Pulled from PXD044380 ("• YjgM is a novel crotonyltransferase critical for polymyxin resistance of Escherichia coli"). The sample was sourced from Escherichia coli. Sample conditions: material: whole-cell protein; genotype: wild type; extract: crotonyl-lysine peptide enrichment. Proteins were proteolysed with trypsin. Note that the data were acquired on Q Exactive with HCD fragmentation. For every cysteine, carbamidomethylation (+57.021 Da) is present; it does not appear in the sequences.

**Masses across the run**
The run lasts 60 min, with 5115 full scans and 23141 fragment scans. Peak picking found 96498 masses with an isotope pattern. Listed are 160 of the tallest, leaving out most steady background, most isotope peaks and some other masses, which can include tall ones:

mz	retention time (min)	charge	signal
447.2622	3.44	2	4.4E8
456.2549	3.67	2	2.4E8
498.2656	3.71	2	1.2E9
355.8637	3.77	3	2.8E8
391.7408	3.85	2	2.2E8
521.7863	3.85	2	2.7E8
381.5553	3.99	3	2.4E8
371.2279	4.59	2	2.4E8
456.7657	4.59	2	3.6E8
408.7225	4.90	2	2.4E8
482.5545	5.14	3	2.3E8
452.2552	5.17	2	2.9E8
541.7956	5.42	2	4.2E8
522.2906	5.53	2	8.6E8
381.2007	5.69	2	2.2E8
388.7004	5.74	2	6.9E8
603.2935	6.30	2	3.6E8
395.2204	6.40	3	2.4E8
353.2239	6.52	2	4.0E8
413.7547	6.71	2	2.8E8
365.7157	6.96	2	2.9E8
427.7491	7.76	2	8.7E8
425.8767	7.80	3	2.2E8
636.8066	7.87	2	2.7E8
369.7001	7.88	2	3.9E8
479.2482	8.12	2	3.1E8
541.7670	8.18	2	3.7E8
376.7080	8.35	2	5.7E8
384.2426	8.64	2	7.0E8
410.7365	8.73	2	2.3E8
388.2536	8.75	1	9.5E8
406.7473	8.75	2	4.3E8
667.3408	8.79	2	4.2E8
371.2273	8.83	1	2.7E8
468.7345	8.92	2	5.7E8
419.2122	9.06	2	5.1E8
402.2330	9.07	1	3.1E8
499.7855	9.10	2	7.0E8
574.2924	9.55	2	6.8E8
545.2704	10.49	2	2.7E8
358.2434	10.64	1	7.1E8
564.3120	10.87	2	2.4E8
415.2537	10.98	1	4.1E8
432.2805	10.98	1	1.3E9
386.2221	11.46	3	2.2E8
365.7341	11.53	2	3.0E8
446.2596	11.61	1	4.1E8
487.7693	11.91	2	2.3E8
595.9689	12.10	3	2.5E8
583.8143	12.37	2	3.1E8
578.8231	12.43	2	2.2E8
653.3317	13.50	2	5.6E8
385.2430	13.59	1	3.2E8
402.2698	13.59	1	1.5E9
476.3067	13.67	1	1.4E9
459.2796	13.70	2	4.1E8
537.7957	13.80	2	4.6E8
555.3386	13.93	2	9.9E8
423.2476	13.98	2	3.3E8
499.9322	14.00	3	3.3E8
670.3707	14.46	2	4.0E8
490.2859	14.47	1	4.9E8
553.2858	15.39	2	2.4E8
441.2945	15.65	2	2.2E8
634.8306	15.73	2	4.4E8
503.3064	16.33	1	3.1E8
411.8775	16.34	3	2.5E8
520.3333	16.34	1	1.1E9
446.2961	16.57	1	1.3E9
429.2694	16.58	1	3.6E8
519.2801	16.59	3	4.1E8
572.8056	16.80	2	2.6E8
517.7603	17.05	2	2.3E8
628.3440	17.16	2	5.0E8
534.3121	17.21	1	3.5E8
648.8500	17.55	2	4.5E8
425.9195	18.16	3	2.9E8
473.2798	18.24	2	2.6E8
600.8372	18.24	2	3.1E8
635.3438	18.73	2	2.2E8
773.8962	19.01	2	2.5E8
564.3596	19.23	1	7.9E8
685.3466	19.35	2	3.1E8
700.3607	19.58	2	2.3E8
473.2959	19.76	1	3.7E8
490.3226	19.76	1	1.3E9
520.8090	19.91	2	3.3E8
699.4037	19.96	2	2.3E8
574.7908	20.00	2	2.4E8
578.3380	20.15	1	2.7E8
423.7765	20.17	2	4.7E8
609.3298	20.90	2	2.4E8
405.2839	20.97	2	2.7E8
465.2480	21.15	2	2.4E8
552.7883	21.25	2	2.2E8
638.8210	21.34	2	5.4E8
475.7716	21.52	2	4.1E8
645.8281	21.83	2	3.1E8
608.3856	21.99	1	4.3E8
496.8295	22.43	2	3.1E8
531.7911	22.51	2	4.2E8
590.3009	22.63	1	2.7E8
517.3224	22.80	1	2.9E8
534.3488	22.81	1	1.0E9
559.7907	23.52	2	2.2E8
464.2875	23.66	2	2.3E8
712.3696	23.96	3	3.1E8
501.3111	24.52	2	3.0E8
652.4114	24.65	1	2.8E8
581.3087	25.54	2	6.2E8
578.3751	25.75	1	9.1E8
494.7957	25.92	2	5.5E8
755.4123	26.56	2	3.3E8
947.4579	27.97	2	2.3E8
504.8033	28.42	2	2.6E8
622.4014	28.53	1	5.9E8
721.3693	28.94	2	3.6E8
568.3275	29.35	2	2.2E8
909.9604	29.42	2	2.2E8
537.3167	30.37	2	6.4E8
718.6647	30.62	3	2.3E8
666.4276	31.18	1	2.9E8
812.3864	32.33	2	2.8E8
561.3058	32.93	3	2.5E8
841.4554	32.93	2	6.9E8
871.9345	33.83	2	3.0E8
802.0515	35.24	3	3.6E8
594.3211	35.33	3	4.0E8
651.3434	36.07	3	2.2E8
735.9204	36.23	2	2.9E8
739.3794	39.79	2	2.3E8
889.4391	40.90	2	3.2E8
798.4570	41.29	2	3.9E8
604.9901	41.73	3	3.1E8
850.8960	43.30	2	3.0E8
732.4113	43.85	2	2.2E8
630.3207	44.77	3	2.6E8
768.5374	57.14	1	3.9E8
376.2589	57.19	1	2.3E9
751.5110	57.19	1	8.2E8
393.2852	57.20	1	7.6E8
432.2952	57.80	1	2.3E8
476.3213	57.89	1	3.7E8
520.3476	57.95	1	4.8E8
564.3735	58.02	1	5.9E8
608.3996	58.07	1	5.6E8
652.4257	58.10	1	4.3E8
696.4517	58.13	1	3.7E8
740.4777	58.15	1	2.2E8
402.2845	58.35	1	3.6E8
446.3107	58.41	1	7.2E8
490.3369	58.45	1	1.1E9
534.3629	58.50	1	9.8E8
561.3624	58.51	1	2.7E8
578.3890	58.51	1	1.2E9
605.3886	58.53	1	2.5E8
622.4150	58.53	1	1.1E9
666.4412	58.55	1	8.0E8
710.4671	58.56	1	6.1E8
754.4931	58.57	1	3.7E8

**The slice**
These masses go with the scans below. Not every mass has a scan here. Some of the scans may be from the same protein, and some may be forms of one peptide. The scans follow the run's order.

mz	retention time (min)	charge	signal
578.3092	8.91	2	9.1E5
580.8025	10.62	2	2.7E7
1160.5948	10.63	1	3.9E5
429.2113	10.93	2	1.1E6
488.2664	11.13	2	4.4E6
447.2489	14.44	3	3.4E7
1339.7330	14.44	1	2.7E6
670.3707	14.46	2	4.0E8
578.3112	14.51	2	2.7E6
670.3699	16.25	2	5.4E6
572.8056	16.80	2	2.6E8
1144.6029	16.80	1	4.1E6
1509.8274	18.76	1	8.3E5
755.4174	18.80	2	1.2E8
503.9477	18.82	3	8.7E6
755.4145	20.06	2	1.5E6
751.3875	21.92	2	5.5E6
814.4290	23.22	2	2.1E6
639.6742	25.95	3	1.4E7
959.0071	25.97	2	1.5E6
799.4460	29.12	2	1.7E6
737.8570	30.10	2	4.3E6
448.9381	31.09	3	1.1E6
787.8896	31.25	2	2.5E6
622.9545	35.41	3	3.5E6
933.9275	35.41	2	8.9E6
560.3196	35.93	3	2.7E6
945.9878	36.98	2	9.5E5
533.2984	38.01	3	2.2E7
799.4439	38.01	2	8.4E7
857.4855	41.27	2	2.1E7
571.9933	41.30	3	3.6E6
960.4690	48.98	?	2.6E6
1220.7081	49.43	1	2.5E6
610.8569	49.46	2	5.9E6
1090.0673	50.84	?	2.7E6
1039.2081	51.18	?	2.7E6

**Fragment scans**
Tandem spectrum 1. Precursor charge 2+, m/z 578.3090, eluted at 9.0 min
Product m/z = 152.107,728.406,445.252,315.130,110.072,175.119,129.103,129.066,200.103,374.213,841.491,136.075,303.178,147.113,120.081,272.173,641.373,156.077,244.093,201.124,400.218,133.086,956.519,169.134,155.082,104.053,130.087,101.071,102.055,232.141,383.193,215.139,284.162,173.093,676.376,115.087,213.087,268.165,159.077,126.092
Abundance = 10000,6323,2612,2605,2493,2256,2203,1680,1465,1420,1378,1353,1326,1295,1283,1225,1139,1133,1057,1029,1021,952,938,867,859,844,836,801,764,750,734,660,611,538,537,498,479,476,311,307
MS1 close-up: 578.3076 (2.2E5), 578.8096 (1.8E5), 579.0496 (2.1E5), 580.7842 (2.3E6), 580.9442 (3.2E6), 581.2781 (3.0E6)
Best candidate: AGADISK[Crotonyl]AAAGR
Certainty: 90%
Protein: DNA-binding protein HU-beta (hupB, P0ACF6)
Explained peaks: 175.119 is y1 | 232.141 is y2 | 303.178 is y3 | 374.213 is y4 | 445.252 is y5 | 641.373 is y6 | 728.406 is y7 | 841.491 is y8 | 956.519 is y9 | 129.066 is b2 | 200.103 is b3 | 315.130 is b4 | 383.193 is b8-NH3 2+ | 101.071 is a2 | 201.124 is int. IS | 244.093 is int. GAD | 268.165 is int. K[Crotonyl]A | 284.162 is int. SK[Crotonyl]

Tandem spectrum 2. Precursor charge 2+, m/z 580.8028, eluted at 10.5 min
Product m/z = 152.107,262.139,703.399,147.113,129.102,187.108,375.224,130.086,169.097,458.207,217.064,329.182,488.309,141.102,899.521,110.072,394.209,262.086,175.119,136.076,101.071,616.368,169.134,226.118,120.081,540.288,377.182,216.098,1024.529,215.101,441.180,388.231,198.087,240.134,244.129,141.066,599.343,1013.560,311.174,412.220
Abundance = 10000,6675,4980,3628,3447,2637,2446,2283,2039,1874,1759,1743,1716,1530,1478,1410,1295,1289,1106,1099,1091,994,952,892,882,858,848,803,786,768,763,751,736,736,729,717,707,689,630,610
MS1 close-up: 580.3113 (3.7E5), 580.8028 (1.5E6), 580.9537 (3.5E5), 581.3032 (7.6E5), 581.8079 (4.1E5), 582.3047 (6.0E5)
Best candidate: M[Oxidation]NK[Crotonyl]SQLIDK
Certainty: 99%
Protein: DNA-binding protein HU-beta (hupB, P0ACF6)
Explained peaks: 147.113 is y1 | 262.139 is y2 | 375.224 is y3 | 488.309 is y4 | 616.368 is y5 | 703.399 is y6 | 899.521 is y7 | 1013.560 is y8 | 262.086 is b2 | 458.207 is b3 | 129.102 is y1-H2O | 130.086 is y1-NH3 | 244.129 is y2-H2O | 599.343 is y5-NH3 | 198.087 is b2-CH4SO | 394.209 is b3-CH4SO | 441.180 is b3-NH3 | 216.098 is int. SQ | 311.174 is int. NK[Crotonyl] | 329.182 is int. SQL | 412.220 is int. K[Crotonyl]SQ | 101.071 is immonium Q

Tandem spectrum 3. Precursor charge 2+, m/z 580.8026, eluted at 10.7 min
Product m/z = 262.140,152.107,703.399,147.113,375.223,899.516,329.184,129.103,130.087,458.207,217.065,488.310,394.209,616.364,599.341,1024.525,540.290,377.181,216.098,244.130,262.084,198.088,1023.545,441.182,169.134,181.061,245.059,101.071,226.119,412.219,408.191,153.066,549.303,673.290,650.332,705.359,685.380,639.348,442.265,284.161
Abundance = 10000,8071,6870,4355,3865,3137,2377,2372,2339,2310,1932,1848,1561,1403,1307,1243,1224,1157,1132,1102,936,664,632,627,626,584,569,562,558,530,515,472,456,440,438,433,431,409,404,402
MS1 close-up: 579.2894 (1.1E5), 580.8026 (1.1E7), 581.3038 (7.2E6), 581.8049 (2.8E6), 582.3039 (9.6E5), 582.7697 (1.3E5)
The same precursor as scan 2 and at about the same time. Shared peaks include scan 2's b3, y1, y2, y3, y4, y5, y6 and y7.
Best candidate: M[Oxidation]NK[Crotonyl]SQLIDK
Certainty: 99%
Protein: DNA-binding protein HU-beta (hupB, P0ACF6)
Explained peaks: 147.113 is y1 | 262.140 is y2 | 375.223 is y3 | 488.310 is y4 | 616.364 is y5 | 703.399 is y6 | 899.516 is y7 | 262.084 is b2 | 458.207 is b3 | 673.290 is b5 | 129.103 is y1-H2O | 130.087 is y1-NH3 | 244.130 is y2-H2O | 599.341 is y5-NH3 | 685.380 is y6-H2O | 198.088 is b2-CH4SO | 245.059 is b2-NH3 | 394.209 is b3-CH4SO | 441.182 is b3-NH3 | 216.098 is int. SQ | 284.161 is int. K[Crotonyl]S | 329.184 is int. SQL | 412.219 is int. K[Crotonyl]SQ | 442.265 is int. SQLI | 101.071 is immonium Q

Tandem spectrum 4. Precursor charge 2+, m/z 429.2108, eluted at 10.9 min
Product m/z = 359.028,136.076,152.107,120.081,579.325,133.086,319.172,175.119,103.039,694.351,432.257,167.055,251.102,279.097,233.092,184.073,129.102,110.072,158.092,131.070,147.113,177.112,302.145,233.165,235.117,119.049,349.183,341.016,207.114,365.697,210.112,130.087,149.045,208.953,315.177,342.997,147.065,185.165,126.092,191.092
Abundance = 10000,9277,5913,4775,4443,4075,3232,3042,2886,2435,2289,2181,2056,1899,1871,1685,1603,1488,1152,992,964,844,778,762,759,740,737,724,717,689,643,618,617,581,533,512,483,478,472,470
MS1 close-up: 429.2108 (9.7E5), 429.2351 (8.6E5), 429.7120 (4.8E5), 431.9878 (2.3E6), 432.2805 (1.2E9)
Best candidate: YDFIGSR
Certainty: 99%
Protein: Galactitol 1-phosphate 5-dehydrogenase (gatD, P0A9S4)
Explained peaks: 175.119 is y1 | 319.172 is y3 | 432.257 is y4 | 579.325 is y5 | 694.351 is y6 | 279.097 is b2 | 158.092 is y1-NH3 | 302.145 is y3-NH3 | 251.102 is a2 | 120.081 is immonium F | 136.076 is immonium Y

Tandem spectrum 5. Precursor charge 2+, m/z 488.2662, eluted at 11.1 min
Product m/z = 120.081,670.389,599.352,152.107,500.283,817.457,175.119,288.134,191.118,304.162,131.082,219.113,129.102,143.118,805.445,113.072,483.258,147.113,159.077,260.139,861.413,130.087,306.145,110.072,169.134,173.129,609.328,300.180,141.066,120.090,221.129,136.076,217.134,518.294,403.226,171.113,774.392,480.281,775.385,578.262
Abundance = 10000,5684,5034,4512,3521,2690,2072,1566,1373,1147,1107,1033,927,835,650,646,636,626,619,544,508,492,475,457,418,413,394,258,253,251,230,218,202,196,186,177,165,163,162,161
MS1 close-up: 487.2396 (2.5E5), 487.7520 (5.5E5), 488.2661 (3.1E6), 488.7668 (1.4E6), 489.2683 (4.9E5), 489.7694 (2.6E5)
Best candidate: GTFAVK[Crotonyl]ER
Certainty: 90%
Protein: DNA-binding protein HU-beta (hupB, P0ACF6)
Explained peaks: 175.119 is y1 | 304.162 is y2 | 500.283 is y3 | 599.352 is y4 | 300.180 is y4 2+ | 670.389 is y5 | 817.457 is y6 | 159.077 is b2 | 306.145 is b3 | 483.258 is y3-NH3 | 141.066 is b2-H2O | 288.134 is b3-H2O | 131.082 is a2 | 143.118 is int. AV-CO | 171.113 is int. AV | 191.118 is int. FA-CO | 219.113 is int. FA | 120.081 is immonium F

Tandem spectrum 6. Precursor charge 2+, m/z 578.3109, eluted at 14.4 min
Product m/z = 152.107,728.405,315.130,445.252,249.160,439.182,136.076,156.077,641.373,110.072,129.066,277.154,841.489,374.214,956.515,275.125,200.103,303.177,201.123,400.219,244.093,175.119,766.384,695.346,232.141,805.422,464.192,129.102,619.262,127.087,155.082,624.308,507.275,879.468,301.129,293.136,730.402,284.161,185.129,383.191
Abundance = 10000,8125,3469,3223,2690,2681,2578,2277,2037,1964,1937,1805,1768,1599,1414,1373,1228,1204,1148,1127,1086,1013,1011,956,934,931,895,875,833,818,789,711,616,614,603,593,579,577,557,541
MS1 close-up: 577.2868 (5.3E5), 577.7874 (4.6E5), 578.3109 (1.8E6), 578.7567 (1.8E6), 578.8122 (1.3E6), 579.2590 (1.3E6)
The same precursor as scan 1, but 5 min later. The peaks in common include that scan's y2, y3, y4, y5, y6, y7, y8 and y9.
Best candidate: AGADISK[Crotonyl]AAAGR
Certainty: 90%
Protein: DNA-binding protein HU-beta (hupB, P0ACF6)
Explained peaks: 175.119 is y1 | 232.141 is y2 | 303.177 is y3 | 374.214 is y4 | 445.252 is y5 | 641.373 is y6 | 728.405 is y7 | 841.489 is y8 | 956.515 is y9 | 129.066 is b2 | 200.103 is b3 | 315.130 is b4 | 383.191 is b8-NH3 2+ | 201.123 is int. IS | 244.093 is int. GAD | 284.161 is int. SK[Crotonyl]

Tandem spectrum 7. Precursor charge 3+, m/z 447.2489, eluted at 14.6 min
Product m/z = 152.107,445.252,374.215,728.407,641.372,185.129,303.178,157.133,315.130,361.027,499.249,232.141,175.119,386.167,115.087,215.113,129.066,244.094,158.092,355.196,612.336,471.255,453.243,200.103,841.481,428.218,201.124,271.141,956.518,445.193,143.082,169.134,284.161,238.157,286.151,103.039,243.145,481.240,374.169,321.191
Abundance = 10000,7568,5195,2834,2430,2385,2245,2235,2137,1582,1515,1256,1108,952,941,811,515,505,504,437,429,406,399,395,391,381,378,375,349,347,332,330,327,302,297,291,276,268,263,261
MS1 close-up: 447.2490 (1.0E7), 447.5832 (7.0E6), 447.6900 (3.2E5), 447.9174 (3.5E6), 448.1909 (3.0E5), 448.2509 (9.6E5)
Compared with scan 6, this peptide measures about 184.12 Da heavier. Shared peaks include that scan's y2, y3, y4, y5, y6, y7, y8 and y9. Moved by the same mass: scan 6's b4 to 499.249 (b6 here).
Best candidate: IAAGADISK[Crotonyl]AAAGR
Certainty: 99%
Protein: DNA-binding protein HU-beta (hupB, P0ACF6)
Explained peaks: 175.119 is y1 | 232.141 is y2 | 303.178 is y3 | 374.215 is y4 | 445.252 is y5 | 641.372 is y6 | 321.191 is y6 2+ | 728.407 is y7 | 841.481 is y8 | 956.518 is y9 | 185.129 is b2 | 499.249 is b6 | 612.336 is b7 | 158.092 is y1-NH3 | 215.113 is y2-NH3 | 286.151 is y3-NH3 | 238.157 is b3-H2O | 481.240 is b6-H2O | 157.133 is a2 | 471.255 is a6 | 115.087 is int. AA-CO | 129.066 is int. AG | 143.082 is int. AA | 200.103 is int. AAG | 201.124 is int. IS | 244.094 is int. GAD | 271.141 is int. AAGA | 284.161 is int. SK[Crotonyl] | 315.130 is int. AGAD | 355.196 is int. SK[Crotonyl]A

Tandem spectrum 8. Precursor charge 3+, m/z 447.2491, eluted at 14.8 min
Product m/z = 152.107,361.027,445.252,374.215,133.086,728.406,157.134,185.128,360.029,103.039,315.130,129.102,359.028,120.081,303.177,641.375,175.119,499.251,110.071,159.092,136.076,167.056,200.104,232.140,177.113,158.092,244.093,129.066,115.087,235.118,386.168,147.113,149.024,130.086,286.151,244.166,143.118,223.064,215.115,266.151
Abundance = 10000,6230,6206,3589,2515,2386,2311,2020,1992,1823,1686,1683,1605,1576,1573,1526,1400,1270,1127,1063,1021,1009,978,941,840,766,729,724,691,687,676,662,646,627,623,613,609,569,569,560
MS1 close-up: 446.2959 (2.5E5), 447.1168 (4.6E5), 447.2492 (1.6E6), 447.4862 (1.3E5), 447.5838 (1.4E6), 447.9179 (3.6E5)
Same precursor as scan 7 and at about the same time. The peaks in common include that scan's b6, y1, y2, y3, y4, y5, y6 and y7.
Best candidate: IAAGADISK[Crotonyl]AAAGR
Certainty: 99%
Protein: DNA-binding protein HU-beta (hupB, P0ACF6)
Explained peaks: 175.119 is y1 | 232.140 is y2 | 303.177 is y3 | 374.215 is y4 | 445.252 is y5 | 641.375 is y6 | 728.406 is y7 | 185.128 is b2 | 499.251 is b6 | 158.092 is y1-NH3 | 215.115 is y2-NH3 | 286.151 is y3-NH3 | 157.134 is a2 | 200.104 is int. AAG | 244.093 is int. GAD | 315.130 is int. AGAD

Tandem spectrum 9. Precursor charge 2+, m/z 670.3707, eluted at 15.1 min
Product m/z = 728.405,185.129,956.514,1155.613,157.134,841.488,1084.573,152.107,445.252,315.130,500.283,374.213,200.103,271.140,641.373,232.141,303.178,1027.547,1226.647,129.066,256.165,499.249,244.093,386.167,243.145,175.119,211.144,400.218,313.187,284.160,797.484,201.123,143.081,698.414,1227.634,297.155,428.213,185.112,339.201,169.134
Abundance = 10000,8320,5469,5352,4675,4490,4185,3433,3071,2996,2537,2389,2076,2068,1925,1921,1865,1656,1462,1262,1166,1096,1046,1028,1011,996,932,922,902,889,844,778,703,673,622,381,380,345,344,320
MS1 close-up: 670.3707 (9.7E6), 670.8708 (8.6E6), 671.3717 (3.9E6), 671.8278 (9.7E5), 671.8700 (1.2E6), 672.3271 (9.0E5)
Same neutral mass as scan 8, at another charge and at about the same time. Shared peaks include that scan's b6, y1, y2, y3, y4, y5, y6 and y7.
Best candidate: IAAGADISK[Crotonyl]AAAGR
Certainty: 99%
Protein: DNA-binding protein HU-beta (hupB, P0ACF6)
Explained peaks: 175.119 is y1 | 232.141 is y2 | 303.178 is y3 | 374.213 is y4 | 445.252 is y5 | 641.373 is y6 | 728.405 is y7 | 841.488 is y8 | 956.514 is y9 | 1027.547 is y10 | 1084.573 is y11 | 1155.613 is y12 | 1226.647 is y13 | 185.129 is b2 | 256.165 is b3 | 313.187 is b4 | 499.249 is b6 | 157.134 is a2 | 129.066 is int. AG | 143.081 is int. AA | 200.103 is int. AAG | 201.123 is int. IS | 244.093 is int. GAD | 271.140 is int. AAGA | 284.160 is int. SK[Crotonyl] | 315.130 is int. AGAD | 339.201 is int. K[Crotonyl]AA

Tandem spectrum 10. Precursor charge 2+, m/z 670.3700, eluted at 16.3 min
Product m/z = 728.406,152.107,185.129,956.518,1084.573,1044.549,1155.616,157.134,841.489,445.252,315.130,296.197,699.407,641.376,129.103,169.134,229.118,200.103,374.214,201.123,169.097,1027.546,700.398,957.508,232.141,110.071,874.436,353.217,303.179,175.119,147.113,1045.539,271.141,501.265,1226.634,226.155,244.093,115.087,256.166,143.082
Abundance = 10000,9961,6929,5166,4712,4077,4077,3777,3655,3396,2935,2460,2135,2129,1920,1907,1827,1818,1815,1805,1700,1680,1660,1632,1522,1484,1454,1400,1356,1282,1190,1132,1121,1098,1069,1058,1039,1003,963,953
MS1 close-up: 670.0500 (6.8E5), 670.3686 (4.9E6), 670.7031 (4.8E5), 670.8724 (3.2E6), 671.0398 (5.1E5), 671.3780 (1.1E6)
Same neutral mass as scan 8, in a different charge state. Shared peaks include that scan's b2, y1, y2, y3, y4, y5, y6 and y7.
Best candidate: IAAGADISK[Crotonyl]AAAGR
Certainty: 99%
Protein: DNA-binding protein HU-beta (hupB, P0ACF6)
Explained peaks: 175.119 is y1 | 232.141 is y2 | 303.179 is y3 | 374.214 is y4 | 445.252 is y5 | 641.376 is y6 | 728.406 is y7 | 841.489 is y8 | 956.518 is y9 | 1027.546 is y10 | 1084.573 is y11 | 1155.616 is y12 | 185.129 is b2 | 256.166 is b3 | 157.134 is a2 | 115.087 is int. AA-CO | 143.082 is int. AA | 200.103 is int. AAG | 201.123 is int. IS | 229.118 is int. DI | 244.093 is int. GAD | 271.141 is int. AAGA | 315.130 is int. AGAD

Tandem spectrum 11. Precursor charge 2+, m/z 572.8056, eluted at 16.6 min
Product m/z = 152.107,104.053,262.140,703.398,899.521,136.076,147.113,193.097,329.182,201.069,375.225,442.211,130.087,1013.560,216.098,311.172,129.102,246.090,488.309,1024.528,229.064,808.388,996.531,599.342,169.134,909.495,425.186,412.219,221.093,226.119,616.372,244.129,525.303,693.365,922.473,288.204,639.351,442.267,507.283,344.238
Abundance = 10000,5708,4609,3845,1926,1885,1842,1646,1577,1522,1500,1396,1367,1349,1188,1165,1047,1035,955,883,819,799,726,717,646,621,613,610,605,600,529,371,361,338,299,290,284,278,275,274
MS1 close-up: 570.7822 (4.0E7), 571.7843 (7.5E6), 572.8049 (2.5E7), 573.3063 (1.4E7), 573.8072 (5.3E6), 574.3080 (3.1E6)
Compared with scan 3, the neutral mass is about 15.99 Da lighter. The peaks in common include scan 3's y1, y2, y3, y4, y5, y6 and y7. Moved by the same mass: scan 3's b2 to 246.090, b3 to 442.211.
Best candidate: MNK[Crotonyl]SQLIDK
Certainty: 99%
Protein: DNA-binding protein HU-beta (hupB, P0ACF6)
Explained peaks: 147.113 is y1 | 262.140 is y2 | 375.225 is y3 | 488.309 is y4 | 616.372 is y5 | 703.398 is y6 | 899.521 is y7 | 1013.560 is y8 | 507.283 is y8 2+ | 246.090 is b2 | 442.211 is b3 | 129.102 is y1-H2O | 130.087 is y1-NH3 | 244.129 is y2-H2O | 599.342 is y5-NH3 | 996.531 is y8-NH3 | 229.064 is b2-NH3 | 425.186 is b3-NH3 | 216.098 is int. SQ | 311.172 is int. NK[Crotonyl] | 329.182 is int. SQL | 412.219 is int. K[Crotonyl]SQ | 442.267 is int. SQLI | 525.303 is int. K[Crotonyl]SQL | 104.053 is immonium M

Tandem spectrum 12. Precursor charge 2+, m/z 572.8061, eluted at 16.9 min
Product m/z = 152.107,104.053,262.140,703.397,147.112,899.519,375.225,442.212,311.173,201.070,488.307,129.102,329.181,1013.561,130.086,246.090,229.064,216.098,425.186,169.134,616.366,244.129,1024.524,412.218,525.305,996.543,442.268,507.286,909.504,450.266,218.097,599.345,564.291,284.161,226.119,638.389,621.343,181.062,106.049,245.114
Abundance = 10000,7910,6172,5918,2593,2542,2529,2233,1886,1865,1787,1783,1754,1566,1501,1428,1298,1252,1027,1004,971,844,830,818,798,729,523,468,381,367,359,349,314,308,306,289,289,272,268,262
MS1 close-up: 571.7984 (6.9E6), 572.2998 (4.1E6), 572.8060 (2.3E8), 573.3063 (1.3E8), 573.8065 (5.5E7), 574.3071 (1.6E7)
Same precursor as scan 11 and at about the same time. Recurring here: that scan's y2, y3, y4, y5, y6, y7, y8 and y8 2+.
Best candidate: MNK[Crotonyl]SQLIDK
Certainty: 99%
Protein: DNA-binding protein HU-beta (hupB, P0ACF6)
Explained peaks: 147.112 is y1 | 262.140 is y2 | 375.225 is y3 | 488.307 is y4 | 616.366 is y5 | 703.397 is y6 | 899.519 is y7 | 450.266 is y7 2+ | 1013.561 is y8 | 507.286 is y8 2+ | 246.090 is b2 | 442.212 is b3 | 129.102 is y1-H2O | 130.086 is y1-NH3 | 244.129 is y2-H2O | 245.114 is y2-NH3 | 599.345 is y5-NH3 | 996.543 is y8-NH3 | 229.064 is b2-NH3 | 425.186 is b3-NH3 | 218.097 is a2 | 564.291 is parent-NH3 2+ | 216.098 is int. SQ | 284.161 is int. K[Crotonyl]S | 311.173 is int. NK[Crotonyl] | 329.181 is int. SQL | 412.218 is int. K[Crotonyl]SQ | 442.268 is int. SQLI | 525.305 is int. K[Crotonyl]SQL | 104.053 is immonium M

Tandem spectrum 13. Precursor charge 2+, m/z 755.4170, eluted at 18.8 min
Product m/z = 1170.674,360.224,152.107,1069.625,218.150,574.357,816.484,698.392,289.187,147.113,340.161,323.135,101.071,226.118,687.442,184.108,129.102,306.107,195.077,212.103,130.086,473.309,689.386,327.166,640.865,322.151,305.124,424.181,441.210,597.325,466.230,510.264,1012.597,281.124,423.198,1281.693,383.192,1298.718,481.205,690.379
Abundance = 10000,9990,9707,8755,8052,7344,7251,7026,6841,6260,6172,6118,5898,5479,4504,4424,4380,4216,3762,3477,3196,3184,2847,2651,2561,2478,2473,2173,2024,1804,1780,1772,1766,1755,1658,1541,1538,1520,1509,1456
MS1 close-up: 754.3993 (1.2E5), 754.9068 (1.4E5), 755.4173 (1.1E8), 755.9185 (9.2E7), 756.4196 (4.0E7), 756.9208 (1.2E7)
Best candidate: NPQTGK[Crotonyl]EITIAAAK
Certainty: 99%
Protein: DNA-binding protein HU-beta (hupB, P0ACF6)
Explained peaks: 147.113 is y1 | 218.150 is y2 | 289.187 is y3 | 360.224 is y4 | 473.309 is y5 | 574.357 is y6 | 687.442 is y7 | 816.484 is y8 | 1012.597 is y9 | 1069.625 is y10 | 1170.674 is y11 | 698.392 is y13 2+ | 212.103 is b2 | 340.161 is b3 | 441.210 is b4 | 129.102 is y1-H2O | 130.086 is y1-NH3 | 640.865 is y12-H2O 2+ | 689.386 is y13-H2O 2+ | 195.077 is b2-NH3 | 322.151 is b3-H2O | 323.135 is b3-NH3 | 423.198 is b4-H2O | 424.181 is b4-NH3 | 481.205 is b5-NH3 | 510.264 is b9-H2O 2+ | 184.108 is a2 | 226.118 is int. PQ | 327.166 is int. PQT | 383.192 is int. GK[Crotonyl]E | 101.071 is immonium Q

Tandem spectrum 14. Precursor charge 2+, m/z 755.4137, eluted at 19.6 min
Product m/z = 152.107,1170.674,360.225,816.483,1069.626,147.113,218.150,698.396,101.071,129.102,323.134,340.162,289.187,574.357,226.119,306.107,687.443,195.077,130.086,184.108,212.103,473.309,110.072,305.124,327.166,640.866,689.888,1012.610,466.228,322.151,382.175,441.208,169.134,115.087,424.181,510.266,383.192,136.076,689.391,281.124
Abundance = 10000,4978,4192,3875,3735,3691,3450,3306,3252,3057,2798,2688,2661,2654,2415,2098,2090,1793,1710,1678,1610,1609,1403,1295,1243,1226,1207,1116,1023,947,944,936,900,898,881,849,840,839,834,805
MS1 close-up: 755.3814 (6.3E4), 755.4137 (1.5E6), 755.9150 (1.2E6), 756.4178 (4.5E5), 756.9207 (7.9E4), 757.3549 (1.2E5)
The same precursor as scan 13. Shared peaks include that scan's y5, y6, y7, y8, y9, y10, y11 and y13 2+.
Best candidate: NPQTGK[Crotonyl]EITIAAAK
Certainty: 99%
Protein: DNA-binding protein HU-beta (hupB, P0ACF6)
Explained peaks: 147.113 is y1 | 218.150 is y2 | 289.187 is y3 | 360.225 is y4 | 473.309 is y5 | 574.357 is y6 | 687.443 is y7 | 816.483 is y8 | 1012.610 is y9 | 1069.626 is y10 | 1170.674 is y11 | 698.396 is y13 2+ | 212.103 is b2 | 340.162 is b3 | 441.208 is b4 | 129.102 is y1-H2O | 130.086 is y1-NH3 | 640.866 is y12-H2O 2+ | 689.391 is y13-H2O 2+ | 689.888 is y13-NH3 2+ | 195.077 is b2-NH3 | 322.151 is b3-H2O | 323.134 is b3-NH3 | 424.181 is b4-NH3 | 510.266 is b9-H2O 2+ | 184.108 is a2 | 226.119 is int. PQ | 327.166 is int. PQT | 383.192 is int. GK[Crotonyl]E | 101.071 is immonium Q

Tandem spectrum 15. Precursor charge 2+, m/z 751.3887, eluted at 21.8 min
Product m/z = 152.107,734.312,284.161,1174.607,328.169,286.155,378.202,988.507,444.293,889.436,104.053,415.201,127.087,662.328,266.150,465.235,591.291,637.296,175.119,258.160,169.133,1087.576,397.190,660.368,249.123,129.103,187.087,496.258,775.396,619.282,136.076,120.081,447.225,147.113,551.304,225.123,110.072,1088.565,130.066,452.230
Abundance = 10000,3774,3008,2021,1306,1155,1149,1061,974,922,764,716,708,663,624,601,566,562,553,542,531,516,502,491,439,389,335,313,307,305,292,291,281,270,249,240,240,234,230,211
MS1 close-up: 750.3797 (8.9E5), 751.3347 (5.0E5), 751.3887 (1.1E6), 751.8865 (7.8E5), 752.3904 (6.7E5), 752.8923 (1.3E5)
Best candidate: MK[Crotonyl]SVVNDTDGIVR
Certainty: 99%
Protein: Galactitol 1-phosphate 5-dehydrogenase (gatD, P0A9S4)
Explained peaks: 175.119 is y1 | 444.293 is y4 | 660.368 is y6 | 775.396 is y7 | 889.436 is y8 | 988.507 is y9 | 1087.576 is y10 | 1174.607 is y11 | 328.169 is b2 | 415.201 is b3 | 397.190 is b3-H2O | 496.258 is b4-H2O | 104.053 is immonium M

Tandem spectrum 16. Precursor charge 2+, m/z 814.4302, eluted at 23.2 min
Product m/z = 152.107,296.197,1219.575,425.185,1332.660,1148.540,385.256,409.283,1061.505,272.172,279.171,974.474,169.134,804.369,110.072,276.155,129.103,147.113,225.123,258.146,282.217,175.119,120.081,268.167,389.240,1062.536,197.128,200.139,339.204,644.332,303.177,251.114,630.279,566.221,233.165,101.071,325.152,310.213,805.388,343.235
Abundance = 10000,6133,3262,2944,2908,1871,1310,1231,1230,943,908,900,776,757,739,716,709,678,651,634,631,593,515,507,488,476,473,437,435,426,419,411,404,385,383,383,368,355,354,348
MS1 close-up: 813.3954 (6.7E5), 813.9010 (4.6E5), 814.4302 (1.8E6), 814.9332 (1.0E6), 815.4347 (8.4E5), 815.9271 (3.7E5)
Best candidate: VK[Crotonyl]IASSGLCGSDLPR
Certainty: 99%
Protein: Galactitol 1-phosphate 5-dehydrogenase (gatD, P0A9S4)
Explained peaks: 175.119 is y1 | 272.172 is y2 | 385.256 is y3 | 644.332 is y6 | 804.369 is y7 | 974.474 is y9 | 1061.505 is y10 | 1148.540 is y11 | 1219.575 is y12 | 1332.660 is y13 | 296.197 is b2 | 409.283 is b3 | 279.171 is b2-NH3 | 258.146 is int. SGL | 282.217 is int. K[Crotonyl]I-CO | 310.213 is int. K[Crotonyl]I

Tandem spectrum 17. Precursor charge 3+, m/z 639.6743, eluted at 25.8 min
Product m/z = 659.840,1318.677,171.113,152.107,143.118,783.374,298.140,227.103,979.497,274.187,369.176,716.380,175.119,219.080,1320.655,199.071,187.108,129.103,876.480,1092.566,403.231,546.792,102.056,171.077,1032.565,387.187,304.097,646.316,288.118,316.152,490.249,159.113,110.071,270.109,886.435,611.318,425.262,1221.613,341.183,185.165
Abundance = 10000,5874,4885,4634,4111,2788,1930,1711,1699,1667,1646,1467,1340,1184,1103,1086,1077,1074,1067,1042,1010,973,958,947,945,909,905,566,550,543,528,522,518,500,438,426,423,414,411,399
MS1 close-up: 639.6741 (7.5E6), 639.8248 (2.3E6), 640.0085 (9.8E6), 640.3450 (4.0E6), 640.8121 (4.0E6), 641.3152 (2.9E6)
Best candidate: VAESVIPEIK[Crotonyl]HQDEVR
Certainty: 99%
Protein: Galactitol 1-phosphate 5-dehydrogenase (gatD, P0A9S4)
Explained peaks: 175.119 is y1 | 274.187 is y2 | 403.231 is y3 | 646.316 is y5 | 783.374 is y6 | 979.497 is y7 | 490.249 is y7 2+ | 1092.566 is y8 | 546.792 is y8 2+ | 1221.613 is y9 | 611.318 is y9 2+ | 1318.677 is y10 | 659.840 is y10 2+ | 716.380 is y11 2+ | 171.113 is b2 | 387.187 is b4 | 369.176 is b4-H2O | 143.118 is a2 | 159.113 is int. SV-CO | 187.108 is int. SV | 227.103 is int. PE | 270.109 is int. AES-H2O | 288.118 is int. AES | 298.140 is int. ESV-H2O | 316.152 is int. ESV | 102.056 is immonium E | 110.071 is immonium H

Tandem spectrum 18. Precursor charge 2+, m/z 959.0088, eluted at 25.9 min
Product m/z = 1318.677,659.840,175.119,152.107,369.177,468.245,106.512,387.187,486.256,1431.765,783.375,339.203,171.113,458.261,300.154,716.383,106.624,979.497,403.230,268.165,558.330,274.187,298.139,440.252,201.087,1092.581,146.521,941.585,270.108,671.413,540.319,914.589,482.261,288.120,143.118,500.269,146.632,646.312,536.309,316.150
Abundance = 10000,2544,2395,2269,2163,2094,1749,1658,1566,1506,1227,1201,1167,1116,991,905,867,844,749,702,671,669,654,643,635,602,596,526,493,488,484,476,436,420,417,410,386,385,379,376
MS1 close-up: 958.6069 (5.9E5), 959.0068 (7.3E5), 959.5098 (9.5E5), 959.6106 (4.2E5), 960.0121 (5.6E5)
Same neutral mass as scan 17, in a different charge state and at about the same time. Recurring here: scan 17's y3, y5, y6, y7, y8, y10, y10 2+ and y11 2+.
Best candidate: VAESVIPEIK[Crotonyl]HQDEVR
Certainty: 99%
Protein: Galactitol 1-phosphate 5-dehydrogenase (gatD, P0A9S4)
Explained peaks: 175.119 is y1 | 274.187 is y2 | 403.230 is y3 | 646.312 is y5 | 783.375 is y6 | 979.497 is y7 | 1092.581 is y8 | 1318.677 is y10 | 659.840 is y10 2+ | 1431.765 is y11 | 716.383 is y11 2+ | 171.113 is b2 | 300.154 is b3 | 387.187 is b4 | 486.256 is b5 | 369.177 is b4-H2O | 468.245 is b5-H2O | 143.118 is a2 | 458.261 is a5 | 201.087 is int. AE | 270.108 is int. AES-H2O | 288.120 is int. AES | 298.139 is int. ESV-H2O | 316.150 is int. ESV | 536.309 is int. PEIK[Crotonyl]

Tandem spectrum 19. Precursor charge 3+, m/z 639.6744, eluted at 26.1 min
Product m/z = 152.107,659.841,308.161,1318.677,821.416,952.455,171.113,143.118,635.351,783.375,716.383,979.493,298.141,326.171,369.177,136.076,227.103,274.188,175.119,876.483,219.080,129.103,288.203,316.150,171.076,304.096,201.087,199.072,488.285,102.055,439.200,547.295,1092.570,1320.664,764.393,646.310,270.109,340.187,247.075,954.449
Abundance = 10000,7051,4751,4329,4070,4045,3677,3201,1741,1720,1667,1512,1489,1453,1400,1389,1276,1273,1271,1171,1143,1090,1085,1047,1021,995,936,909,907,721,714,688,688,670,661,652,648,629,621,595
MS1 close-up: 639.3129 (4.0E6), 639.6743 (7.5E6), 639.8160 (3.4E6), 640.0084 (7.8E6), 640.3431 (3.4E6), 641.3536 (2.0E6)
The same precursor as scan 17 and at about the same time. Recurring here: scan 17's y2, y5, y6, y7, y8, y10, y10 2+ and y11 2+.
Best candidate: VAESVIPEIK[Crotonyl]HQDEVR
Certainty: 99%
Protein: Galactitol 1-phosphate 5-dehydrogenase (gatD, P0A9S4)
Explained peaks: 175.119 is y1 | 274.188 is y2 | 646.310 is y5 | 783.375 is y6 | 979.493 is y7 | 1092.570 is y8 | 1318.677 is y10 | 659.841 is y10 2+ | 716.383 is y11 2+ | 171.113 is b2 | 369.177 is b4-H2O | 143.118 is a2 | 298.141 is int. ESV-H2O | 316.150 is int. ESV | 340.187 is int. IPE | 102.055 is immonium E

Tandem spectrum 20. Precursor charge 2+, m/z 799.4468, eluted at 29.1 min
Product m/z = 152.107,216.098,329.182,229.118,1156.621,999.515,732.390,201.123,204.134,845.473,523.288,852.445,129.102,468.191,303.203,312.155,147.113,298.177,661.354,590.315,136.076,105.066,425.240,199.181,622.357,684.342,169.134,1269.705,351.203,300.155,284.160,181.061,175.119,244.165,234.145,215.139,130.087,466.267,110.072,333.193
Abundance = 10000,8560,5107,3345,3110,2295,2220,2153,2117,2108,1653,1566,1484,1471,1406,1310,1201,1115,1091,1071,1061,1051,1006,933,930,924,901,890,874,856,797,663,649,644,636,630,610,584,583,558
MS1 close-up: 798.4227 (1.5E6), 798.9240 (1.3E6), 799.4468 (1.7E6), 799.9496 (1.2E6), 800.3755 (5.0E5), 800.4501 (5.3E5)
Best candidate: SQLIDK[Crotonyl]IAAGADISK
Certainty: 99%
Protein: DNA-binding protein HU-beta (hupB, P0ACF6)
Explained peaks: 147.113 is y1 | 234.145 is y2 | 590.315 is y6 | 661.354 is y7 | 732.390 is y8 | 845.473 is y9 | 1156.621 is y11 | 1269.705 is y12 | 216.098 is b2 | 329.182 is b3 | 129.102 is y1-H2O | 130.087 is y1-NH3 | 312.155 is b3-NH3 | 425.240 is b4-NH3 | 201.123 is int. IS | 229.118 is int. ID | 300.155 is int. ADI

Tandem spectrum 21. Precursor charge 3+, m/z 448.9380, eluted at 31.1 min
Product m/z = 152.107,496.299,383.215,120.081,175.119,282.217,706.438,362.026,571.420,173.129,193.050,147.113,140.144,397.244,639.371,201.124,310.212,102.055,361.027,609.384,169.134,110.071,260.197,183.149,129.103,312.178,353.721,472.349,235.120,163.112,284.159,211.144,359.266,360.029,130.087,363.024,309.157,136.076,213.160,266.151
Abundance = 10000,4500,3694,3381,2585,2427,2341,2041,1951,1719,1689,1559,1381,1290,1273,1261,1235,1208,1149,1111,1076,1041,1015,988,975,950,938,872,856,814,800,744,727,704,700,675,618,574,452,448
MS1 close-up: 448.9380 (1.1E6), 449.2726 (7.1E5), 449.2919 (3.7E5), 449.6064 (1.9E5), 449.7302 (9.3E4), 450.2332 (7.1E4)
Best candidate: K[Crotonyl]LSLEPLIAHR
Certainty: 99%
Protein: Galactitol 1-phosphate 5-dehydrogenase (gatD, P0A9S4)
Explained peaks: 175.119 is y1 | 312.178 is y2 | 383.215 is y3 | 496.299 is y4 | 609.384 is y5 | 706.438 is y6 | 353.721 is y6 2+ | 310.212 is b2 | 397.244 is b3 | 639.371 is b5 | 169.134 is a1 | 282.217 is a2 | 102.055 is immonium E | 110.071 is immonium H

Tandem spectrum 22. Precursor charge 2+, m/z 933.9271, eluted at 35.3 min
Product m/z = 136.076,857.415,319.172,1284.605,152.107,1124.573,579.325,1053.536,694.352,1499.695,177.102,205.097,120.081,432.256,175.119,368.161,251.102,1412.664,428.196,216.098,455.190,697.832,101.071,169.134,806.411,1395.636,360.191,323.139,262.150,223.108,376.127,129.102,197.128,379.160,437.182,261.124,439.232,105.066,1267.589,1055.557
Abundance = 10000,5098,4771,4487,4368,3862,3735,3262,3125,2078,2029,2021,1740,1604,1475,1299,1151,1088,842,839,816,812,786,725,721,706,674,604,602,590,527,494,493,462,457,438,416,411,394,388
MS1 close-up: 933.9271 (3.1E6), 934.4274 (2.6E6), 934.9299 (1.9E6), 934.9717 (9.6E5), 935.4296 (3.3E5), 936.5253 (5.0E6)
Compared with scan 4, this peptide measures about 1009.43 Da heavier. The peaks in common include that scan's y1, y3, y4, y5 and y6.
Best candidate: GFYSQCAK[Crotonyl]YDFIGSR
Certainty: 99%
Protein: Galactitol 1-phosphate 5-dehydrogenase (gatD, P0A9S4)
Explained peaks: 175.119 is y1 | 262.150 is y2 | 319.172 is y3 | 432.256 is y4 | 579.325 is y5 | 694.352 is y6 | 857.415 is y7 | 1053.536 is y8 | 1124.573 is y9 | 1284.605 is y10 | 1412.664 is y11 | 1499.695 is y12 | 205.097 is b2 | 368.161 is b3 | 455.190 is b4 | 1395.636 is y11-NH3 | 697.832 is y11-H2O 2+ | 437.182 is b4-H2O | 177.102 is a2 | 216.098 is int. SQ | 223.108 is int. YS-CO | 251.102 is int. YS | 360.191 is int. K[Crotonyl]Y | 376.127 is int. SQC | 379.160 is int. YSQ | 428.196 is int. CAK[Crotonyl] | 101.071 is immonium Q | 120.081 is immonium F | 136.076 is immonium Y

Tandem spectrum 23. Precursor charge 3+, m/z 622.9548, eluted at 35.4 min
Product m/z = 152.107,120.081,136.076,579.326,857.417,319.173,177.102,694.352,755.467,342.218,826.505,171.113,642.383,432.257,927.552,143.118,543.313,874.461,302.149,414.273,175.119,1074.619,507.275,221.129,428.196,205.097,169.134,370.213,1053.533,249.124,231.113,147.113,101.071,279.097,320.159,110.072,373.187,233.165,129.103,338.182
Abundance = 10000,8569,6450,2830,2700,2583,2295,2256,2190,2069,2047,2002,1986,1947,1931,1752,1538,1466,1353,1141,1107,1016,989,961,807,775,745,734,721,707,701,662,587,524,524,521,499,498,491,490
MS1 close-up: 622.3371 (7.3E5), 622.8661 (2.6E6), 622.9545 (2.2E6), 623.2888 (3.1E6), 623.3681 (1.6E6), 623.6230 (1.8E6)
The same neutral mass as scan 22, at another charge and at about the same time. The peaks in common include scan 22's b2, y1, y3, y4, y5, y6, y7 and y8.
Best candidate: GFYSQCAK[Crotonyl]YDFIGSR
Certainty: 99%
Protein: Galactitol 1-phosphate 5-dehydrogenase (gatD, P0A9S4)
Explained peaks: 175.119 is y1 | 319.173 is y3 | 432.257 is y4 | 579.326 is y5 | 694.352 is y6 | 857.417 is y7 | 1053.533 is y8 | 205.097 is b2 | 302.149 is y3-NH3 | 177.102 is a2 | 143.118 is int. IG-CO | 171.113 is int. IG | 279.097 is int. YD | 428.196 is int. CAK[Crotonyl] | 101.071 is immonium Q | 120.081 is immonium F | 136.076 is immonium Y

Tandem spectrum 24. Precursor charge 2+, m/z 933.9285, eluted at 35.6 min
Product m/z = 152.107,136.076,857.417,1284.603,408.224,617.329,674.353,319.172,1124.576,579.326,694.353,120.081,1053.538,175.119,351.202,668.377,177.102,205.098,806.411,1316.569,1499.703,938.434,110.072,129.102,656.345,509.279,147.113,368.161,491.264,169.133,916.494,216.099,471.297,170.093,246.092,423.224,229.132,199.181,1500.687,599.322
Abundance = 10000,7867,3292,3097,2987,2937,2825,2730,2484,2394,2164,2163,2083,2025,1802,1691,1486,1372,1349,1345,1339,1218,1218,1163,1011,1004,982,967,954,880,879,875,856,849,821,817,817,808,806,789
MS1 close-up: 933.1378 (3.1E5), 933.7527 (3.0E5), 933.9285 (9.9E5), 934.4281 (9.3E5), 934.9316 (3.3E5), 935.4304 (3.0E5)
The same neutral mass as scan 23, at another charge and at about the same time. Shared peaks include that scan's b2, y1, y3, y5, y6, y7 and y8.
Best candidate: GFYSQCAK[Crotonyl]YDFIGSR
Certainty: 99%
Protein: Galactitol 1-phosphate 5-dehydrogenase (gatD, P0A9S4)
Explained peaks: 175.119 is y1 | 319.172 is y3 | 579.326 is y5 | 694.353 is y6 | 857.417 is y7 | 1053.538 is y8 | 1124.576 is y9 | 1284.603 is y10 | 1499.703 is y12 | 205.098 is b2 | 368.161 is b3 | 177.102 is a2 | 216.099 is int. SQ | 120.081 is immonium F | 136.076 is immonium Y

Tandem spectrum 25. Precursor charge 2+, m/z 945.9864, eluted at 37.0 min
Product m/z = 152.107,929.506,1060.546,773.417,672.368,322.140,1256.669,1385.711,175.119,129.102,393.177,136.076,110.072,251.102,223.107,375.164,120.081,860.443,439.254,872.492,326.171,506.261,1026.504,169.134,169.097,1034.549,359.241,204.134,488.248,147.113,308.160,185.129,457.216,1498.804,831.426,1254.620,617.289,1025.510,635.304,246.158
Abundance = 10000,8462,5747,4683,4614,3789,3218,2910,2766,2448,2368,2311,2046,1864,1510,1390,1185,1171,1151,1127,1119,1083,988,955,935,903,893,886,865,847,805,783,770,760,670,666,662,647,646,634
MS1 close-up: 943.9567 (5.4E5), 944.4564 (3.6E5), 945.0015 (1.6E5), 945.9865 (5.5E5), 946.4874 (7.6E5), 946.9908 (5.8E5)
Best candidate: SYAALEK[Crotonyl]MGVTPSEALR
Certainty: 99%
Protein: Antitoxin RelB (relB, P0C079)
Explained peaks: 175.119 is y1 | 359.241 is y3 | 672.368 is y6 | 773.417 is y7 | 872.492 is y8 | 929.506 is y9 | 1060.546 is y10 | 1256.669 is y11 | 1385.711 is y12 | 1498.804 is y13 | 251.102 is b2 | 322.140 is b3 | 393.177 is b4 | 506.261 is b5 | 635.304 is b6 | 831.426 is b7 | 375.164 is b4-H2O | 488.248 is b5-H2O | 617.289 is b6-H2O | 223.107 is a2 | 185.129 is int. AL | 308.160 is int. EK[Crotonyl]-H2O | 326.171 is int. EK[Crotonyl] | 439.254 is int. LEK[Crotonyl] | 136.076 is immonium Y

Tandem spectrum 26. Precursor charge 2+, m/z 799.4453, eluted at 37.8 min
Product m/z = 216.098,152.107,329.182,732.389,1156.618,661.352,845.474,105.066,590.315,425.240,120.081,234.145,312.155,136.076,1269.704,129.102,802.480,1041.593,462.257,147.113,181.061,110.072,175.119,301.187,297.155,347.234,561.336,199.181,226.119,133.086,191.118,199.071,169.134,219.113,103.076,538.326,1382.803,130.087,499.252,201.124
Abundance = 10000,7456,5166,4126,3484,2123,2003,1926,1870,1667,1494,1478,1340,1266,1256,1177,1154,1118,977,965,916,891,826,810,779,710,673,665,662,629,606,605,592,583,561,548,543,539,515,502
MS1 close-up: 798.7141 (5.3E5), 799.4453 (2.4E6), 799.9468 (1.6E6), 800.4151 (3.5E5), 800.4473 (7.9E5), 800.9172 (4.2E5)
Same precursor as scan 20, but 9 min later. Shared peaks include that scan's y1, y2, y6, y7, y8, y9, y11 and y12.
Best candidate: SQLIDK[Crotonyl]IAAGADISK
Certainty: 99%
Protein: DNA-binding protein HU-beta (hupB, P0ACF6)
Explained peaks: 147.113 is y1 | 234.145 is y2 | 462.257 is y4 | 590.315 is y6 | 661.352 is y7 | 732.389 is y8 | 845.474 is y9 | 1041.593 is y10 | 1156.618 is y11 | 1269.704 is y12 | 216.098 is b2 | 329.182 is b3 | 129.102 is y1-H2O | 130.087 is y1-NH3 | 199.071 is b2-NH3 | 312.155 is b3-NH3 | 425.240 is b4-NH3 | 301.187 is a3 | 201.124 is int. IS | 538.326 is int. LIDK[Crotonyl]

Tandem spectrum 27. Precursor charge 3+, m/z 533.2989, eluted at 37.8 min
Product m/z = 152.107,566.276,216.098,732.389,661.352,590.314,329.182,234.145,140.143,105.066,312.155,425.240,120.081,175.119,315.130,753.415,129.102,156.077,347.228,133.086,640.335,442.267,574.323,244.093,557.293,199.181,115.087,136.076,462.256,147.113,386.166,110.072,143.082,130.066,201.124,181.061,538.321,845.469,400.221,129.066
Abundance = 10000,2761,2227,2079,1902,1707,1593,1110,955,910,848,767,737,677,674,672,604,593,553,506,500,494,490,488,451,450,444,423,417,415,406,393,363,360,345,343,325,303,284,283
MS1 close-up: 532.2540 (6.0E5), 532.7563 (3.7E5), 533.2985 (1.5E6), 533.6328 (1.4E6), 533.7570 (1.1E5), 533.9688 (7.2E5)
Same neutral mass as scan 26, in a different charge state and at about the same time. Recurring here: scan 26's b3, y1, y2, y4, y6, y7, y8 and y9.
Best candidate: SQLIDK[Crotonyl]IAAGADISK
Certainty: 99%
Protein: DNA-binding protein HU-beta (hupB, P0ACF6)
Explained peaks: 147.113 is y1 | 234.145 is y2 | 347.228 is y3 | 462.256 is y4 | 590.314 is y6 | 661.352 is y7 | 732.389 is y8 | 845.469 is y9 | 216.098 is b2 | 329.182 is b3 | 442.267 is b4 | 557.293 is b5 | 753.415 is b6 | 129.102 is y1-H2O | 312.155 is b3-NH3 | 425.240 is b4-NH3 | 244.093 is int. GAD | 315.130 is int. AGAD | 538.321 is int. LIDK[Crotonyl]

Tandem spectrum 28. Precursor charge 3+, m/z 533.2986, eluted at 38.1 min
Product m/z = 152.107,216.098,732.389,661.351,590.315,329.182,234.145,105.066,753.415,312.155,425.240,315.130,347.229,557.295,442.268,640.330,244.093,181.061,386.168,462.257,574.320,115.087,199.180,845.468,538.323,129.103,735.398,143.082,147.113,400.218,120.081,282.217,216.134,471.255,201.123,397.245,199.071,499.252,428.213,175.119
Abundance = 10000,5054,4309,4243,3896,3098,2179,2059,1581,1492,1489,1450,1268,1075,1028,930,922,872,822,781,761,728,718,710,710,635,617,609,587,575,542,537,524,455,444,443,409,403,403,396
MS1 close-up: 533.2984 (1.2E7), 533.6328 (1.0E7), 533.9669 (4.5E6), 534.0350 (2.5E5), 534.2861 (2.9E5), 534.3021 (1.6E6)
The same precursor as scan 27 and at about the same time. The peaks in common include that scan's y1, y2, y3, y4, y6, y7, y8 and y9.
Best candidate: SQLIDK[Crotonyl]IAAGADISK
Certainty: 99%
Protein: DNA-binding protein HU-beta (hupB, P0ACF6)
Explained peaks: 147.113 is y1 | 234.145 is y2 | 347.229 is y3 | 462.257 is y4 | 590.315 is y6 | 661.351 is y7 | 732.389 is y8 | 845.468 is y9 | 216.098 is b2 | 329.182 is b3 | 442.268 is b4 | 557.295 is b5 | 753.415 is b6 | 129.103 is y1-H2O | 216.134 is y2-H2O | 199.071 is b2-NH3 | 312.155 is b3-NH3 | 425.240 is b4-NH3 | 735.398 is b6-H2O | 115.087 is int. AA-CO | 143.082 is int. AA | 201.123 is int. IS | 244.093 is int. GAD | 315.130 is int. AGAD | 538.323 is int. LIDK[Crotonyl]

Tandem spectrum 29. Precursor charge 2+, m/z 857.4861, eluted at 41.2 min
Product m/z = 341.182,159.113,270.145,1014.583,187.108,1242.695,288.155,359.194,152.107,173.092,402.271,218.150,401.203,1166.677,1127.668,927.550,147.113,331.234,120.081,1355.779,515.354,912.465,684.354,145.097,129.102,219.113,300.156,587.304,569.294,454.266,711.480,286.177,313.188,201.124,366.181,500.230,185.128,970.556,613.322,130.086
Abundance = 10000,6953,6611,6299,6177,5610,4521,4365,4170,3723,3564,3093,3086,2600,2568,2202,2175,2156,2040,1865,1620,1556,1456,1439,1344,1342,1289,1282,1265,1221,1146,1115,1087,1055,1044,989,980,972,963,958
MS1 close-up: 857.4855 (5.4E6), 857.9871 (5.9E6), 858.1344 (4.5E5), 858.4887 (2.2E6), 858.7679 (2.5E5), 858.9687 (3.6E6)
Best candidate: SVTAIDISSEK[Crotonyl]LALAK
Certainty: 99%
Protein: Galactitol 1-phosphate 5-dehydrogenase (gatD, P0A9S4)
Explained peaks: 147.113 is y1 | 218.150 is y2 | 331.234 is y3 | 402.271 is y4 | 515.354 is y5 | 711.480 is y6 | 927.550 is y8 | 1014.583 is y9 | 1127.668 is y10 | 1242.695 is y11 | 1355.779 is y12 | 187.108 is b2 | 288.155 is b3 | 359.194 is b4 | 587.304 is b6 | 129.102 is y1-H2O | 130.086 is y1-NH3 | 201.124 is y2-NH3 | 270.145 is b3-H2O | 341.182 is b4-H2O | 454.266 is b5-H2O | 569.294 is b6-H2O | 159.113 is a2 | 145.097 is int. TA-CO | 173.092 is int. TA | 185.128 is int. AI | 286.177 is int. TAI | 300.156 is int. AID | 401.203 is int. TAID

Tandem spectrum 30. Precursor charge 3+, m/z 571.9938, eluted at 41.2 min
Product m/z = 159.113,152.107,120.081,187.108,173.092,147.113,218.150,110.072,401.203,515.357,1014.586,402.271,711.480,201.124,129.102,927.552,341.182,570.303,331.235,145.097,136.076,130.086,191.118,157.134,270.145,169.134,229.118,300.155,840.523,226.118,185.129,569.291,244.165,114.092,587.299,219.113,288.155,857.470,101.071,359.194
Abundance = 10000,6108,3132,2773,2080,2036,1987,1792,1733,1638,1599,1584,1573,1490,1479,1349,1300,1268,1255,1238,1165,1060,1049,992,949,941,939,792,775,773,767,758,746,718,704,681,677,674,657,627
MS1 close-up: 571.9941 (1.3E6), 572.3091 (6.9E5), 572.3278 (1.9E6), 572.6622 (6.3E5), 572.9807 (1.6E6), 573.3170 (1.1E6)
Same neutral mass as scan 29, in a different charge state and at about the same time. The peaks in common include that scan's y1, y2, y3, y4, y5, y6, y8 and y9.
Best candidate: SVTAIDISSEK[Crotonyl]LALAK
Certainty: 99%
Protein: Galactitol 1-phosphate 5-dehydrogenase (gatD, P0A9S4)
Explained peaks: 147.113 is y1 | 218.150 is y2 | 331.235 is y3 | 402.271 is y4 | 515.357 is y5 | 711.480 is y6 | 840.523 is y7 | 927.552 is y8 | 1014.586 is y9 | 187.108 is b2 | 288.155 is b3 | 359.194 is b4 | 587.299 is b6 | 129.102 is y1-H2O | 130.086 is y1-NH3 | 201.124 is y2-NH3 | 270.145 is b3-H2O | 341.182 is b4-H2O | 569.291 is b6-H2O | 159.113 is a2 | 145.097 is int. TA-CO | 157.134 is int. AI-CO | 173.092 is int. TA | 185.129 is int. AI | 229.118 is int. ID | 300.155 is int. AID | 401.203 is int. TAID

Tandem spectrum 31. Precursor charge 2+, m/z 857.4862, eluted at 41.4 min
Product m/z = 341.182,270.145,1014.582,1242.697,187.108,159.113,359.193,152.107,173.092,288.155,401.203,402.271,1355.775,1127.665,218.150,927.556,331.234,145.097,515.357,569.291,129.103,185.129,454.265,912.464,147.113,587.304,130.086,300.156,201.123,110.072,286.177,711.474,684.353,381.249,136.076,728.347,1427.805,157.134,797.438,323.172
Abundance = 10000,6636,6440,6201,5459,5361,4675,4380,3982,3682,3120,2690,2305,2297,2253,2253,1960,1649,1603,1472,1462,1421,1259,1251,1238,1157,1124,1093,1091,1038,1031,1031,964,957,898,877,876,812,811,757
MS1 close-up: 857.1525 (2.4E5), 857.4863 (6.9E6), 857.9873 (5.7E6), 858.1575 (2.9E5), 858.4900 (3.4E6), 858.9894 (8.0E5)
The same precursor as scan 29 and at about the same time. Recurring here: that scan's y4, y5, y6, y8, y9, y10, y11 and y12.
Best candidate: SVTAIDISSEK[Crotonyl]LALAK
Certainty: 99%
Protein: Galactitol 1-phosphate 5-dehydrogenase (gatD, P0A9S4)
Explained peaks: 147.113 is y1 | 218.150 is y2 | 331.234 is y3 | 402.271 is y4 | 515.357 is y5 | 711.474 is y6 | 927.556 is y8 | 1014.582 is y9 | 1127.665 is y10 | 1242.697 is y11 | 1355.775 is y12 | 187.108 is b2 | 288.155 is b3 | 359.193 is b4 | 587.304 is b6 | 129.103 is y1-H2O | 130.086 is y1-NH3 | 201.123 is y2-NH3 | 270.145 is b3-H2O | 341.182 is b4-H2O | 454.265 is b5-H2O | 569.291 is b6-H2O | 159.113 is a2 | 145.097 is int. TA-CO | 157.134 is int. AI-CO | 173.092 is int. TA | 185.129 is int. AI | 286.177 is int. TAI | 300.156 is int. AID | 381.249 is int. K[Crotonyl]LA | 401.203 is int. TAID

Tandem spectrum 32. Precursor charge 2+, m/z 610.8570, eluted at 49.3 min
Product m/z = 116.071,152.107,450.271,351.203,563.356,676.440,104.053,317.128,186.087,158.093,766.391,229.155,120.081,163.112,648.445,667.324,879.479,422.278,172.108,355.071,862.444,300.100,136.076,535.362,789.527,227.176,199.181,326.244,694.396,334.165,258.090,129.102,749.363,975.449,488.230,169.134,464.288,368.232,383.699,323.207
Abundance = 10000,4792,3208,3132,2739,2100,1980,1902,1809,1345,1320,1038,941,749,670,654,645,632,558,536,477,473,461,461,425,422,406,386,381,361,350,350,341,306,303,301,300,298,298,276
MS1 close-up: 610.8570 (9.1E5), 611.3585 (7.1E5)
Best candidate: NAMPGK[Crotonyl]VLLIP
Certainty: 99%
Protein: Galactitol 1-phosphate 5-dehydrogenase (gatD, P0A9S4)
Explained peaks: 116.071 is y1 | 229.155 is y2 | 186.087 is b2 | 317.128 is b3 | 667.324 is b6 | 334.165 is b6 2+ | 766.391 is b7 | 383.699 is b7 2+ | 879.479 is b8 | 300.100 is b3-NH3 | 749.363 is b7-NH3 | 862.444 is b8-NH3 | 158.093 is a2 | 199.181 is int. LL-CO | 227.176 is int. LL | 326.244 is int. VLL | 351.203 is int. PGK[Crotonyl] | 450.271 is int. PGK[Crotonyl]V | 563.356 is int. PGK[Crotonyl]VL | 676.440 is int. PGK[Crotonyl]VLL | 104.053 is immonium M

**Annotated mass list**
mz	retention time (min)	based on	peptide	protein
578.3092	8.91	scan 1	AGADISK[Crotonyl]AAAGR	hupB
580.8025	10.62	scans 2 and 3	M[Oxidation]NK[Crotonyl]SQLIDK	hupB
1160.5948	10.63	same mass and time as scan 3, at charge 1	M[Oxidation]NK[Crotonyl]SQLIDK	hupB
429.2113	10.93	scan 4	YDFIGSR	gatD
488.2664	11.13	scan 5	GTFAVK[Crotonyl]ER	hupB
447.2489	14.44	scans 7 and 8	IAAGADISK[Crotonyl]AAAGR	hupB
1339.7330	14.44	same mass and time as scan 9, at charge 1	IAAGADISK[Crotonyl]AAAGR	hupB
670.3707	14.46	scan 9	IAAGADISK[Crotonyl]AAAGR	hupB
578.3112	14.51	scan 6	AGADISK[Crotonyl]AAAGR	hupB
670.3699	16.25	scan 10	IAAGADISK[Crotonyl]AAAGR	hupB
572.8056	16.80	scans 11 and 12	MNK[Crotonyl]SQLIDK	hupB
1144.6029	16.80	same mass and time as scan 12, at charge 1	MNK[Crotonyl]SQLIDK	hupB
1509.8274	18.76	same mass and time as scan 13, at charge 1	NPQTGK[Crotonyl]EITIAAAK	hupB
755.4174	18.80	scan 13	NPQTGK[Crotonyl]EITIAAAK	hupB
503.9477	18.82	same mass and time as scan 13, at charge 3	NPQTGK[Crotonyl]EITIAAAK	hupB
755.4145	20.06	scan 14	NPQTGK[Crotonyl]EITIAAAK	hupB
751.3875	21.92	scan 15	MK[Crotonyl]SVVNDTDGIVR	gatD
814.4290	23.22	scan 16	VK[Crotonyl]IASSGLCGSDLPR	gatD
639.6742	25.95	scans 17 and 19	VAESVIPEIK[Crotonyl]HQDEVR	gatD
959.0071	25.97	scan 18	VAESVIPEIK[Crotonyl]HQDEVR	gatD
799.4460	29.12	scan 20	SQLIDK[Crotonyl]IAAGADISK	hupB
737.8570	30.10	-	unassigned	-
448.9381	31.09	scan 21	K[Crotonyl]LSLEPLIAHR	gatD
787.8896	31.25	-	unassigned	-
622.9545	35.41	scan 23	GFYSQCAK[Crotonyl]YDFIGSR	gatD
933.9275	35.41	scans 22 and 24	GFYSQCAK[Crotonyl]YDFIGSR	gatD
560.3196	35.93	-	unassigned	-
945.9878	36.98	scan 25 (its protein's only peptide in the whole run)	SYAALEK[Crotonyl]MGVTPSEALR	relB (rests on one peptide)
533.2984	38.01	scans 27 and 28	SQLIDK[Crotonyl]IAAGADISK	hupB
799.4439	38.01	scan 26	SQLIDK[Crotonyl]IAAGADISK	hupB
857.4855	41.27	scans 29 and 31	SVTAIDISSEK[Crotonyl]LALAK	gatD
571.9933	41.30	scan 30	SVTAIDISSEK[Crotonyl]LALAK	gatD
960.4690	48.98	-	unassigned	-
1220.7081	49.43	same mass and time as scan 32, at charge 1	NAMPGK[Crotonyl]VLLIP	gatD
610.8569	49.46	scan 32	NAMPGK[Crotonyl]VLLIP	gatD
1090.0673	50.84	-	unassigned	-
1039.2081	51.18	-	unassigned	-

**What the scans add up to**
- Scans 1, 2, 3, 5, 6, 7, 8, 9, 10, 11, 12, 13, 14, 20, 26, 27 and 28: 6 peptides of DNA-binding protein HU-beta (hupB, P0ACF6). These scans cover residues 1-23, 48-55 and 62-75 of its 90 residues.
- Scans 4, 15, 16, 17, 18, 19, 21, 22, 23, 24, 29, 30, 31 and 32: 8 peptides of Galactitol 1-phosphate 5-dehydrogenase (gatD, P0A9S4). These scans cover residues 1-44, 98-112, 187-202, 310-320 and 336-346 of its 346 residues.